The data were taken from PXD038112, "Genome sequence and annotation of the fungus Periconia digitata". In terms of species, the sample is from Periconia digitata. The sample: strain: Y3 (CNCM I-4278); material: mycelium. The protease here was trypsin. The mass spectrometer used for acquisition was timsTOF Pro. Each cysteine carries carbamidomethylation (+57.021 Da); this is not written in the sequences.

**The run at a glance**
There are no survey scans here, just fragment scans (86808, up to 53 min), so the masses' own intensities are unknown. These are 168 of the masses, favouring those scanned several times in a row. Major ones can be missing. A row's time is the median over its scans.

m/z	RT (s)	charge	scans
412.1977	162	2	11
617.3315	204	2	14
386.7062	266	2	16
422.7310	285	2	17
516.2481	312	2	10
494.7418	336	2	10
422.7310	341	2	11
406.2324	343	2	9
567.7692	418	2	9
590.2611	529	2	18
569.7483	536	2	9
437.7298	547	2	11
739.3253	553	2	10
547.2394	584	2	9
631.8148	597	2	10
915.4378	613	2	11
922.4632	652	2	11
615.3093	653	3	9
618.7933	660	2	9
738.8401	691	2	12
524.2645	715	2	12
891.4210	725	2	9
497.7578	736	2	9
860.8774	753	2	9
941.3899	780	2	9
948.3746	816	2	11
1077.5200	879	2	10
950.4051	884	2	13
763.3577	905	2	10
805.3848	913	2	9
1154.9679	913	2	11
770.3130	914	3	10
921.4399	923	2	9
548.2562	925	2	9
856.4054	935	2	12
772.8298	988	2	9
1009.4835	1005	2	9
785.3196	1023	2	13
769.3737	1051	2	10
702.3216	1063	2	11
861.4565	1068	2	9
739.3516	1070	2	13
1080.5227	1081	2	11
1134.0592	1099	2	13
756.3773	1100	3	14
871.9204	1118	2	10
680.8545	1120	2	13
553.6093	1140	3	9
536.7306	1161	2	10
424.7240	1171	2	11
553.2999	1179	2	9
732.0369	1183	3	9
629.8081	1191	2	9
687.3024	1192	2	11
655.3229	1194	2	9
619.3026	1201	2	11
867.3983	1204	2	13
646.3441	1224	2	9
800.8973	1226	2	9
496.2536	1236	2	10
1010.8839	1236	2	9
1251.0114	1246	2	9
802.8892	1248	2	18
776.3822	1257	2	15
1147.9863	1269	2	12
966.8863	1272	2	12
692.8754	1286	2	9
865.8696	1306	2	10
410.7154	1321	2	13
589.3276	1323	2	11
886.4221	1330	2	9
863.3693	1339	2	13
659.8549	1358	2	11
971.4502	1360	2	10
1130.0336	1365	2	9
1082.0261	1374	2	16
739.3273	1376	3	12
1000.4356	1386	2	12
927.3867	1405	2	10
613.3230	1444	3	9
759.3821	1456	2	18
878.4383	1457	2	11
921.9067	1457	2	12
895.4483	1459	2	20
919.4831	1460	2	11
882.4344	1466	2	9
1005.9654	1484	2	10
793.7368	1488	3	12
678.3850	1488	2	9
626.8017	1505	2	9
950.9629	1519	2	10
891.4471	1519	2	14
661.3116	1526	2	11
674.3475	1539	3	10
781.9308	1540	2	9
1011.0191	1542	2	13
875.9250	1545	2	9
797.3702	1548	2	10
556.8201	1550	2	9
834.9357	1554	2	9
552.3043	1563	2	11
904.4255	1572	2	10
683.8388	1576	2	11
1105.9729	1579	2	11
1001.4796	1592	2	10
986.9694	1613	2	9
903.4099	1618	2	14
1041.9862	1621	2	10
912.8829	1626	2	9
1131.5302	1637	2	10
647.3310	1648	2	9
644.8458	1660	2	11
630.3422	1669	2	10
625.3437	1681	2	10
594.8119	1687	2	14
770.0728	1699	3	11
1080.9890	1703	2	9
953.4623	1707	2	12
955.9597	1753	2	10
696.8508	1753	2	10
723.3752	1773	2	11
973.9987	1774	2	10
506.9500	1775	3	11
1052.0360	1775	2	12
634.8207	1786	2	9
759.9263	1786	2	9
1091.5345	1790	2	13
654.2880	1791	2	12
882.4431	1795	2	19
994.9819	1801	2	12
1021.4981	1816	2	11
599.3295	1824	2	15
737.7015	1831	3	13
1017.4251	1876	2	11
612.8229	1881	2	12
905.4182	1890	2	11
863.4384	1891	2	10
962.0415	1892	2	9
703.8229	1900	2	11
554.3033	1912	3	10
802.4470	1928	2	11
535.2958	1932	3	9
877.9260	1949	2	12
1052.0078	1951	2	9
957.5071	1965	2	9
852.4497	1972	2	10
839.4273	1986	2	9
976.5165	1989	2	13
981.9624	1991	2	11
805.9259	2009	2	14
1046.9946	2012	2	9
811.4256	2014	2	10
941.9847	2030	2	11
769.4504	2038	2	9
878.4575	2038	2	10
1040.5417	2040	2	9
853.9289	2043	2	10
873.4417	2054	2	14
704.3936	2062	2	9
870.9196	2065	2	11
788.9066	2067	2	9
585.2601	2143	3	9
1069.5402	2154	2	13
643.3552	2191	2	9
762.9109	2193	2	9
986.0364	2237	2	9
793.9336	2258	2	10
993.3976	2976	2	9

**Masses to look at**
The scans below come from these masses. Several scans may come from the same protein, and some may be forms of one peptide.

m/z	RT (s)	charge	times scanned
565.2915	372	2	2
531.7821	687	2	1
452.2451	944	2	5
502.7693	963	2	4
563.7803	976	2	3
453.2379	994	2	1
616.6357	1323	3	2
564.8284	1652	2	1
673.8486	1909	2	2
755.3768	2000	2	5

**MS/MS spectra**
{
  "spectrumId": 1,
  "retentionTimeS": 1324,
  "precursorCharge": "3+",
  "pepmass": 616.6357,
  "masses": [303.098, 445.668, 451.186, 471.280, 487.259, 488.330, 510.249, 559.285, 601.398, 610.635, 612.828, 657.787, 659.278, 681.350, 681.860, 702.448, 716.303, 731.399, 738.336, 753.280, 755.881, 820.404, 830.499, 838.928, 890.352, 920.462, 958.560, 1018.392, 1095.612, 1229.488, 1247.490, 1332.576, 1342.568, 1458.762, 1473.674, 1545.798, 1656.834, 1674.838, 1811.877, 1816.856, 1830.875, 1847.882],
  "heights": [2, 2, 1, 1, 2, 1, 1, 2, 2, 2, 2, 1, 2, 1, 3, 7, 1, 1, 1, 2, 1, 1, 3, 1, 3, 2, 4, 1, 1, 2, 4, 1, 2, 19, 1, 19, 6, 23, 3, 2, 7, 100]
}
Peak annotations: 1847.882 = p; 1674.838 = y14; 1545.798 = y13; 1458.762 = y12; 702.448 = y6; 1656.834 = y14-H2O; 958.560 = y8; 1247.490 = b10; 890.352 = b7; 830.499 = y7; 303.098 = b2; 612.828 = y10^2; 601.398 = y5; 1229.488 = b10-H2O; 610.635 = p-H2O^3; 753.280 = b6; 445.668 = b7^2; 1342.568 = b11-H2O; 471.280 = y4-NH3; 1018.392 = b8; 681.350 = y11^2; 1095.612 = y9; 1473.674 = b12; 451.186 = ESPH internal
Ranked matches:
#1 [Acetyl]-MESPHEHQQTLLLSR	0.99

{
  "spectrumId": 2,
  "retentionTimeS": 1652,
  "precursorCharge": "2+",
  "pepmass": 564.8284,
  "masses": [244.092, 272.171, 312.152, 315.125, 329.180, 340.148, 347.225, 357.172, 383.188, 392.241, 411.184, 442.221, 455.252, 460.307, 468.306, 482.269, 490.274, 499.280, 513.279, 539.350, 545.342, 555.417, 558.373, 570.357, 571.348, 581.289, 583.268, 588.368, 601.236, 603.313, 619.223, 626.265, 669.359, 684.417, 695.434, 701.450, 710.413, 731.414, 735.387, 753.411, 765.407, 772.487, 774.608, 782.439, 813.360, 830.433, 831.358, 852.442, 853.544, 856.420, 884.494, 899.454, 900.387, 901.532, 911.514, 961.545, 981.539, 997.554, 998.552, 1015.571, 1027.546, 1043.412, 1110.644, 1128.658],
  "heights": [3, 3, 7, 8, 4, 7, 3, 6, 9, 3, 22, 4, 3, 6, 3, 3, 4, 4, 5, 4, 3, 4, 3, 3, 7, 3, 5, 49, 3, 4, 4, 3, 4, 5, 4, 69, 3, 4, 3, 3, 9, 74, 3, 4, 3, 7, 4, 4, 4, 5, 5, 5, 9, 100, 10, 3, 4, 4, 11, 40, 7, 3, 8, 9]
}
Peak annotations: 901.532 = y8; 772.487 = y7; 701.450 = y6; 588.368 = y5; 1015.571 = y9; 411.184 = b4-NH3; 998.552 = y9-NH3; 1128.658 = p; 765.407 = b7-NH3; 315.125 = NEA internal; 340.148 = b3-NH3; 571.348 = y5-NH3; 357.172 = b3; 460.307 = y4; 684.417 = y6-NH3; 884.494 = y8-NH3; 499.280 = y9-H2O^2; 669.359 = b6; 782.439 = b7; 329.180 = a3; 997.554 = y9-H2O; 347.225 = y3; 570.357 = y5-H2O; 244.092 = NE internal
Ranked matches:
#1 LNEAIQILSK	0.99

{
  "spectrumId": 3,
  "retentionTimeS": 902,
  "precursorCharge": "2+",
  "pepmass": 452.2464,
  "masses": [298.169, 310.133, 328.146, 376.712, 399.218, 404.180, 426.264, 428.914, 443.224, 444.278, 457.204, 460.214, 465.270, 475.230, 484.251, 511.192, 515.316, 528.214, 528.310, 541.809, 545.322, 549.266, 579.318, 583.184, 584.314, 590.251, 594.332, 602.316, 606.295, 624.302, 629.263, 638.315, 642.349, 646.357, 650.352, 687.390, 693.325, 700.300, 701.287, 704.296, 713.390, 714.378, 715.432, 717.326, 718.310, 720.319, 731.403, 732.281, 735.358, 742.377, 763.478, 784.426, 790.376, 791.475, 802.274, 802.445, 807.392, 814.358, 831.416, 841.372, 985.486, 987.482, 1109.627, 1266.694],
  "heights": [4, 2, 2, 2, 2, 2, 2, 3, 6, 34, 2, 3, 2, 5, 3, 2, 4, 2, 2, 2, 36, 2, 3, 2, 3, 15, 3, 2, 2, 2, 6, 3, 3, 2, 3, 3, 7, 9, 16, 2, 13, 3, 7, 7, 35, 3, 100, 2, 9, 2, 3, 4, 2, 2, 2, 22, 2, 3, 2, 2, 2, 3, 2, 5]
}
Peak annotations: 731.403 = y6; 545.322 = y5; 444.278 = y4; 802.445 = y7; 713.390 = y6-H2O; 784.426 = y7-H2O; 460.214 = b4; 714.378 = y6-NH3; 638.315 = b6-H2O; 484.251 = WTPV internal; 426.264 = y4-H2O; 399.218 = TPVT internal
Ranked matches:
#1 TAWTPVTK	0.99

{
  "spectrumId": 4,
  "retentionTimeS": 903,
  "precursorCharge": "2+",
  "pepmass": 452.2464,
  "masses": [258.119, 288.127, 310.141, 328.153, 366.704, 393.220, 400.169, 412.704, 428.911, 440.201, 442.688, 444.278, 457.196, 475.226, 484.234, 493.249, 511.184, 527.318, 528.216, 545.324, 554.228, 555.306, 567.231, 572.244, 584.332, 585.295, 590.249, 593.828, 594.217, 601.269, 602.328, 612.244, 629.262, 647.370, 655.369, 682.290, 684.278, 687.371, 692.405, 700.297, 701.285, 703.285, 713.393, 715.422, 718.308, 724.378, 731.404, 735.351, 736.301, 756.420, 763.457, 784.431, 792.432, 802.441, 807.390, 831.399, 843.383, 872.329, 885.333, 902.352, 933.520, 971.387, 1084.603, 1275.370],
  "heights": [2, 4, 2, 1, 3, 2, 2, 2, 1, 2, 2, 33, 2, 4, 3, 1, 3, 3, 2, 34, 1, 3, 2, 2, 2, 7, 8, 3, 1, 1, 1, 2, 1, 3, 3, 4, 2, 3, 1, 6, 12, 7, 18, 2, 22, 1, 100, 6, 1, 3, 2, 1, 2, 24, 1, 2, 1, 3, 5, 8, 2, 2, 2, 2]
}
The same precursor as scan 3 and at about the same time. Recurring here: that scan's y4, y5, y6 and y7.
Peak annotations: 731.404 = y6; 545.324 = y5; 444.278 = y4; 802.441 = y7; 713.393 = y6-H2O; 527.318 = y5-H2O; 393.220 = y7-NH3^2; 784.431 = y7-H2O
Ranked matches:
#1 TAWTPVTK	0.98

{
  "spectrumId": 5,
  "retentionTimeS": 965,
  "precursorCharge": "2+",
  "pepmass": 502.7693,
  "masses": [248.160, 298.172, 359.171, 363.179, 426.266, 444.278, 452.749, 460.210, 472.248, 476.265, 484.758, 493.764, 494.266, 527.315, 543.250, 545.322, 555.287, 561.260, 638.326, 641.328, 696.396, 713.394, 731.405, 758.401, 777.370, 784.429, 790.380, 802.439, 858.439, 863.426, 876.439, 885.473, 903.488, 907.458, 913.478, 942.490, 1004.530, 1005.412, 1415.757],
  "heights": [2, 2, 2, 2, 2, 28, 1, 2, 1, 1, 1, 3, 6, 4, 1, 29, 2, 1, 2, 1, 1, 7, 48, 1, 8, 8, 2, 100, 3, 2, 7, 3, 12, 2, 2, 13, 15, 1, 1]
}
Against scan 3, this peptide measures about 101.05 Da heavier. The peaks in common include scan 3's y4, y5, y6 and y7. Moved by the same mass: scan 3's b4 to 561.260 (b5 here).
Peak annotations: 802.439 = y7; 731.405 = y6; 545.322 = y5; 444.278 = y4; 1004.530 = p; 903.488 = y8; 784.429 = y7-H2O; 713.394 = y6-H2O; 494.266 = p-NH3^2; 527.315 = y5-H2O; 493.764 = p-H2O^2; 858.439 = b8; 885.473 = y8-H2O; 426.266 = y4-H2O; 359.171 = TAW internal; 248.160 = y2; 298.172 = TPV internal; 460.210 = b4; 543.250 = b5-H2O; 561.260 = b5
Ranked matches:
#1 TTAWTPVTK	0.99

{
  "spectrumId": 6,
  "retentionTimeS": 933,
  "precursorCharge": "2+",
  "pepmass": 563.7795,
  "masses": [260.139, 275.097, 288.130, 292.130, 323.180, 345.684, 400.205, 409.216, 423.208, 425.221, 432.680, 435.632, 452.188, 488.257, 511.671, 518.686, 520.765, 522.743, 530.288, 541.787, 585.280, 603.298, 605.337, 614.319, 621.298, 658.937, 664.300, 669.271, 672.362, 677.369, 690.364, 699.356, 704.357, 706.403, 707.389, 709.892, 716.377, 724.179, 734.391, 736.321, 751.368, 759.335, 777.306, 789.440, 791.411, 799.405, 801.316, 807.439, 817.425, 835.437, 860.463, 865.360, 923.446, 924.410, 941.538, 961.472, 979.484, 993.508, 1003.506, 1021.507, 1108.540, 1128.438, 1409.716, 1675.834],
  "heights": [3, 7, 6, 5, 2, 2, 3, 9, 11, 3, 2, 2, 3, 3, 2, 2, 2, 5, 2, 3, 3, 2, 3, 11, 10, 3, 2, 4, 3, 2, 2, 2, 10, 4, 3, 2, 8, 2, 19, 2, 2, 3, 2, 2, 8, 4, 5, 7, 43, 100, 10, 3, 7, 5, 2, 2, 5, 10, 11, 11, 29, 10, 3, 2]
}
Peak annotations: 835.437 = b7; 817.425 = b7-H2O; 734.391 = b6; 423.208 = b3; 1021.507 = b8; 1003.506 = b8-H2O; 704.357 = y6; 860.463 = y7; 621.298 = b5; 409.216 = b7-H2O^2; 716.377 = b6-H2O; 807.439 = a7; 288.130 = TW internal; 292.130 = y2; 260.139 = TW-CO internal; 488.257 = y4-H2O; 603.298 = b5-H2O
Ranked matches:
#1 EHRPTLTWS	0.99

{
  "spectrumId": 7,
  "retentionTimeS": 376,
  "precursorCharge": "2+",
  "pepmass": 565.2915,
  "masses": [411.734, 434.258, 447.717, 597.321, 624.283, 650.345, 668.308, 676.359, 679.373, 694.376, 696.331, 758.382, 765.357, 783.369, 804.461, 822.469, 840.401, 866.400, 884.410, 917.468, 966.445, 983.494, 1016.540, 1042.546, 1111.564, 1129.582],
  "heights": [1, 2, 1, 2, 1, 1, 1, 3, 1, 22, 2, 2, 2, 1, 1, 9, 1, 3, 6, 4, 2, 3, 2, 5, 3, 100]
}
Peak annotations: 1129.582 = p; 694.376 = y6; 822.469 = y7; 884.410 = b8; 1042.546 = y9; 866.400 = b8-H2O; 983.494 = b9; 676.359 = y6-H2O; 966.445 = b9-NH3; 765.357 = b7-H2O; 597.321 = y5; 696.331 = b6; 434.258 = y4; 804.461 = y7-H2O; 783.369 = b7; 411.734 = y7^2
Ranked matches:
#1 SGYKPYSTVK	0.99

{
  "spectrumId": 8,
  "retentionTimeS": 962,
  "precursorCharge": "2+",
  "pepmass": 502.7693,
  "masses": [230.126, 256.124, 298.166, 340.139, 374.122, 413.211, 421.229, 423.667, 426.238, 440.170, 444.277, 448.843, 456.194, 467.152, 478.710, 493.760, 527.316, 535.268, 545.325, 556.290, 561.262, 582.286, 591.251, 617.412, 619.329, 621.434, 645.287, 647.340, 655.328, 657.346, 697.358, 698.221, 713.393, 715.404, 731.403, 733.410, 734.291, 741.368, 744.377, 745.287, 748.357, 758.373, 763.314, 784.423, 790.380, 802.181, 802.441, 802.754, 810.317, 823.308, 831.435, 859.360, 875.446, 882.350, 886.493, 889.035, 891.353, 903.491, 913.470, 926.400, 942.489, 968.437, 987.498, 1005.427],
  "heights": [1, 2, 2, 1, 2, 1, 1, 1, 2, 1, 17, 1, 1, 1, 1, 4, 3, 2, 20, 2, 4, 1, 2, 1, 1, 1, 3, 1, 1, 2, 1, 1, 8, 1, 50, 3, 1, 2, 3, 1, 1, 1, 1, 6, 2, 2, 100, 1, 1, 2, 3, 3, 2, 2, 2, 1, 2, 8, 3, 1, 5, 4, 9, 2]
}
The same precursor as scan 5 and at about the same time. Shared peaks include scan 5's b5, y4, y5, y6, y7 and y8.
Peak annotations: 802.441 = y7; 731.403 = y6; 545.325 = y5; 444.277 = y4; 713.393 = y6-H2O; 903.491 = y8; 784.423 = y7-H2O; 493.760 = p-H2O^2; 561.262 = b5; 527.316 = y5-H2O; 256.124 = b3-H2O
Ranked matches:
#1 TTAWTPVTK	0.99

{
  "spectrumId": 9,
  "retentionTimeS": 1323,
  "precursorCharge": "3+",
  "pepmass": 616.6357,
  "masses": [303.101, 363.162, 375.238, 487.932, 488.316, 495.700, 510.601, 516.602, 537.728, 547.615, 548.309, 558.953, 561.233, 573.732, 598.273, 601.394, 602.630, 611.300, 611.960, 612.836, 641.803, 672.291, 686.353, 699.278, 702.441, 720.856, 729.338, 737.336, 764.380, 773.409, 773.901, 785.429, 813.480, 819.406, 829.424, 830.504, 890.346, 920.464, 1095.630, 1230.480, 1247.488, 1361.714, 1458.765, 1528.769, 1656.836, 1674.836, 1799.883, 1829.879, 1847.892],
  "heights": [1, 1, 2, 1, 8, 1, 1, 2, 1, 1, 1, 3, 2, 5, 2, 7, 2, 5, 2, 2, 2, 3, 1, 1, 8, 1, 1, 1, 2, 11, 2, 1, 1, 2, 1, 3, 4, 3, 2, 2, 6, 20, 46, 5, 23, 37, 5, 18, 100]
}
The same precursor as scan 1 and at about the same time. The peaks in common include that scan's b10, y5, y6, y7, y9, y10^2, y12 and y14.
Peak annotations: 1847.892 = p; 1458.765 = y12; 1674.836 = y14; 1656.836 = y14-H2O; 1361.714 = y11; 773.409 = y13^2; 488.316 = y4; 702.441 = y6; 601.394 = y5; 1247.488 = b10; 573.732 = b9^2; 1528.769 = y13-NH3; 890.346 = b7; 558.953 = y14^3; 672.291 = b11-NH3^2; 830.504 = y7; 375.238 = y3; 1230.480 = b10-NH3; 612.836 = y10^2; 1095.630 = y9; 829.424 = y14-NH3^2; 813.480 = y7-NH3; 548.309 = y9^2; 737.336 = b12^2; 303.101 = b2
Ranked matches:
#1 [Acetyl]-MESPHEHQQTLLLSR	0.99

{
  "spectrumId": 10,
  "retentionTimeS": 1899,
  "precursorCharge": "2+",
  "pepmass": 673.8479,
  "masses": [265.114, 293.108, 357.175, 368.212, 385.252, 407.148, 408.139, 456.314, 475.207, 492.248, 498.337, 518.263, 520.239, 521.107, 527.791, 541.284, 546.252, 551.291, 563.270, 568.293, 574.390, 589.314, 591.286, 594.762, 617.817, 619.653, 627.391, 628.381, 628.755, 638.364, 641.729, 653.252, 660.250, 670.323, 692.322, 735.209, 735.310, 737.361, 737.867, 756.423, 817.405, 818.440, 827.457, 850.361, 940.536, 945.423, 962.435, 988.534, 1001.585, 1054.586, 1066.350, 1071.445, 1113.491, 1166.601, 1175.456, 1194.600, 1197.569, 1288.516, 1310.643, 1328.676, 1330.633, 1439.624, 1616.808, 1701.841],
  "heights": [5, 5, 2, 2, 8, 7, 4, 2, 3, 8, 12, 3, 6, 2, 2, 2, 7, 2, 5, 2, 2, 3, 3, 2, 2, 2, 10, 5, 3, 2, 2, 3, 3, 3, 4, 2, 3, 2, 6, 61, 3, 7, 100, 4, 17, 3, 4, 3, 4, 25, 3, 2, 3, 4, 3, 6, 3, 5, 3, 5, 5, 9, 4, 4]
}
Peak annotations: 827.457 = y7; 756.423 = y6; 1054.586 = y9; 940.536 = y8; 498.337 = y4; 627.391 = y5; 385.252 = y3; 407.148 = b3; 520.239 = b4; 265.114 = a2; 293.108 = b2; 1166.601 = y10-NH3; 962.435 = b8; 945.423 = b8-NH3; 591.286 = b5; 357.175 = ENL internal; 527.791 = y9^2
Ranked matches:
#1 YENLAEELPLR	0.99

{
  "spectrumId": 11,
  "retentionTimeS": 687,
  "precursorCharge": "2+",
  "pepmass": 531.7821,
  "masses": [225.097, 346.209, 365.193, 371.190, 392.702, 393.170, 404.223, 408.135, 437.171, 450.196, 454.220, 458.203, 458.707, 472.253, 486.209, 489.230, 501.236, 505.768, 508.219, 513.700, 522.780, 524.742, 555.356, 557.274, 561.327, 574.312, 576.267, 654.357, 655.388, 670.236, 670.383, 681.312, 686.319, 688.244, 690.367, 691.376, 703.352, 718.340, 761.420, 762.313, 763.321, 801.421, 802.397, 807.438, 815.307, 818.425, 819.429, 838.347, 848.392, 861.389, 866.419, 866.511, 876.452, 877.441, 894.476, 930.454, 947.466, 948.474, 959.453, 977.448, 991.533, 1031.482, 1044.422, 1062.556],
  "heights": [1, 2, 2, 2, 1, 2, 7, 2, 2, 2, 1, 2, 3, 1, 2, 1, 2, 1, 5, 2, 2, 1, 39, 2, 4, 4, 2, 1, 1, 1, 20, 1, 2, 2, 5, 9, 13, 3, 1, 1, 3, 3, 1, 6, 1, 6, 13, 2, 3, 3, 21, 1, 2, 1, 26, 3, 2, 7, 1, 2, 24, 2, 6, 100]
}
Peak annotations: 1062.556 = p; 555.356 = y5; 894.476 = y8; 991.533 = y9; 670.383 = y6; 404.223 = y7^2; 807.438 = y7; 508.219 = b5; 718.340 = b7; 522.780 = p-H2O^2; 437.171 = PSHD internal; 876.452 = y8-H2O; 877.441 = y8-NH3
Ranked matches:
#1 APSHDPILGR	0.99
Likely also present: IEQETATLR, charge 2, m/z 530.78; its peaks: 371.190 = b3; 561.327 = y5; 690.367 = y6; 818.425 = y7; 947.466 = y8

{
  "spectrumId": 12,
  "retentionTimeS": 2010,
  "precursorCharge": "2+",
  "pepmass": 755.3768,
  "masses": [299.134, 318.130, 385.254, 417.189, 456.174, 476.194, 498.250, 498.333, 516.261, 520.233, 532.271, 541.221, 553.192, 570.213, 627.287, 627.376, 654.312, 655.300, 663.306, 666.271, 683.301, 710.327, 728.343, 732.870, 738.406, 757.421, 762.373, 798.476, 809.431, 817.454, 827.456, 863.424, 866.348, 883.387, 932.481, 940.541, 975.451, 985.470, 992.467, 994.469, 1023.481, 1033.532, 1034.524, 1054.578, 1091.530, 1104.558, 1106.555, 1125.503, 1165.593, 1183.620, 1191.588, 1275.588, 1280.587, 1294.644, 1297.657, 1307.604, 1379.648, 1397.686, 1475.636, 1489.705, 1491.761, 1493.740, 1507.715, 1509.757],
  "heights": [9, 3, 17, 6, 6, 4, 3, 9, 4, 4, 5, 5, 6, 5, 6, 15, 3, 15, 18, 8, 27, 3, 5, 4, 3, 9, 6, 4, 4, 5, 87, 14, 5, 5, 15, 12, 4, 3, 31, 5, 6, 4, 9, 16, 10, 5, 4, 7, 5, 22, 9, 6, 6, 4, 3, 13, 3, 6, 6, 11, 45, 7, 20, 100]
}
Relative to scan 10, the neutral mass is about 163.06 Da heavier. Recurring here: scan 10's y3, y4, y5, y7, y8 and y9. Shifted by that mass: that scan's b2 to 456.174 (b3 here), b3 to 570.213 (b4 here), b4 to 683.301 (b5 here), b8 to 1125.503 (b9 here).
Peak annotations: 1509.757 = p; 827.456 = y7; 683.301 = b5; 1183.620 = y10; 385.254 = y3; 1054.578 = y9; 627.376 = y5; 655.300 = a5; 940.541 = y8; 498.333 = y4; 299.134 = a2; 666.271 = b5-NH3; 1125.503 = b9; 456.174 = b3; 553.192 = b4-NH3; 570.213 = b4; 883.387 = b7; 1165.593 = y10-H2O; 866.348 = b7-NH3; 520.233 = YENL internal; 809.431 = y7-H2O; 738.406 = y6-H2O
Ranked matches:
#1 YYENLAEELPLR	0.99
Likely also present: TDTSATDALDLMVR, charge 2, m/z 754.86; its peaks: 318.130 = b3; 476.194 = b5; 817.454 = y7; 932.481 = y8; 1033.532 = y9; 1104.558 = y10; 1191.588 = y11

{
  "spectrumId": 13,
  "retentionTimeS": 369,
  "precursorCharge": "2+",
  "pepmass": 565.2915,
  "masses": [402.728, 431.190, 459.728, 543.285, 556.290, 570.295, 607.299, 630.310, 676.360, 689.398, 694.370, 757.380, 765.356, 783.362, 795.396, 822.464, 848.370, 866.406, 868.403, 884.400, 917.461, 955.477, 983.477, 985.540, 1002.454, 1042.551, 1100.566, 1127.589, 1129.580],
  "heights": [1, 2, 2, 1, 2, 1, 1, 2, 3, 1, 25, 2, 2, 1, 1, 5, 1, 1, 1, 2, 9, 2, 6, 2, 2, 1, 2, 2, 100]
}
The same precursor as scan 7 and at about the same time. The peaks in common include that scan's b7, b8, b9, y6, y7 and y9.
Peak annotations: 1129.580 = p; 694.370 = y6; 983.477 = b9; 822.464 = y7; 676.360 = y6-H2O; 556.290 = p-H2O^2; 884.400 = b8; 765.356 = b7-H2O; 985.540 = y8; 955.477 = a9; 866.406 = b8-H2O; 783.362 = b7; 402.728 = y7-H2O^2; 1042.551 = y9
Ranked matches:
#1 SGYKPYSTVK	0.99

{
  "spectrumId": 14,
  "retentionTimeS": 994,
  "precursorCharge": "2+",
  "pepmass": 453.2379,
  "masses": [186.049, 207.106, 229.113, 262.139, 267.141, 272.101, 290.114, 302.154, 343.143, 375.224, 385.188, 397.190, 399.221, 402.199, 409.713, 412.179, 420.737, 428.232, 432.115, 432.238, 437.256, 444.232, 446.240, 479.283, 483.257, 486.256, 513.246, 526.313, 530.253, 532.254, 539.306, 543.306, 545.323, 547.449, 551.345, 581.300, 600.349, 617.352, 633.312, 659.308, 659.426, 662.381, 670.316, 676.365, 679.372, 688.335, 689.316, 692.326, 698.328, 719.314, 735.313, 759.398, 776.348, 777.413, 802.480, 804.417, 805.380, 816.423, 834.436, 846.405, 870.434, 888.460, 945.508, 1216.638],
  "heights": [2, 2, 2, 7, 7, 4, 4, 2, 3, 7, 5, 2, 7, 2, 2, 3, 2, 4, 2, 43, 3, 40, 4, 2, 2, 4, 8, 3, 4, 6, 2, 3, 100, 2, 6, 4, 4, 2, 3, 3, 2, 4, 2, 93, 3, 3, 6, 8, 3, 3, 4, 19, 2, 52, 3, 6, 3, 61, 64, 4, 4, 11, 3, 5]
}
Peak annotations: 545.323 = y5; 676.365 = y6; 834.436 = y8; 816.423 = y8-H2O; 777.413 = y7; 432.238 = y4; 444.232 = p-H2O^2; 759.398 = y7-H2O; 513.246 = b6-H2O; 375.224 = y3; 399.221 = IGID internal; 262.139 = y2; 290.114 = GTM internal; 343.143 = b4-H2O; 302.154 = MIG internal
Ranked matches:
#1 AGTMIGIDK	0.99

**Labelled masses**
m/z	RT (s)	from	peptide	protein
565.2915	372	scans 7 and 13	SGYKPYSTVK	NADH dehydrogenase [ubiquinone] 1 alpha subcomplex subunit (A0A9W4XIW3)
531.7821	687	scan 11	APSHDPILGR	NADH dehydrogenase [ubiquinone] 1 alpha subcomplex subunit (A0A9W4XIW3)
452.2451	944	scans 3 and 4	TAWTPVTK	NADH dehydrogenase [ubiquinone] 1 alpha subcomplex subunit (A0A9W4XIW3)
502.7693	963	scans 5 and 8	TTAWTPVTK	NADH dehydrogenase [ubiquinone] 1 alpha subcomplex subunit (A0A9W4XIW3)
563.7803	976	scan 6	EHRPTLTWS	NADH dehydrogenase [ubiquinone] 1 alpha subcomplex subunit (A0A9W4XIW3)
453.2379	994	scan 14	AGTMIGIDK	NADH dehydrogenase [ubiquinone] 1 alpha subcomplex subunit (A0A9W4XIW3)
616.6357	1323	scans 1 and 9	[Acetyl]-MESPHEHQQTLLLSR	DASH complex subunit DAD4 (A0A9W4USU1)
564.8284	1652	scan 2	LNEAIQILSK	DASH complex subunit DAD4 (A0A9W4USU1)
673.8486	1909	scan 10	YENLAEELPLR	NADH dehydrogenase [ubiquinone] 1 alpha subcomplex subunit (A0A9W4XIW3)
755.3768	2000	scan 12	YYENLAEELPLR	NADH dehydrogenase [ubiquinone] 1 alpha subcomplex subunit (A0A9W4XIW3)

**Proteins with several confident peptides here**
- Scans 1, 2 and 9: 2 peptides of DASH complex subunit DAD4 (PDIGIT_LOCUS13673, A0A9W4USU1). These scans cover residues 1-15 and 23-32 of its 72 residues.
- Scans 3, 4, 5, 6, 7, 8, 10, 11, 12, 13 and 14: 8 peptides of NADH dehydrogenase [ubiquinone] 1 alpha subcomplex subunit (PDIGIT_LOCUS6326, A0A9W4XIW3). These scans cover residues 32-40, 45-56, 87-96, 105-113, 115-124 and 127-135 of its 138 residues.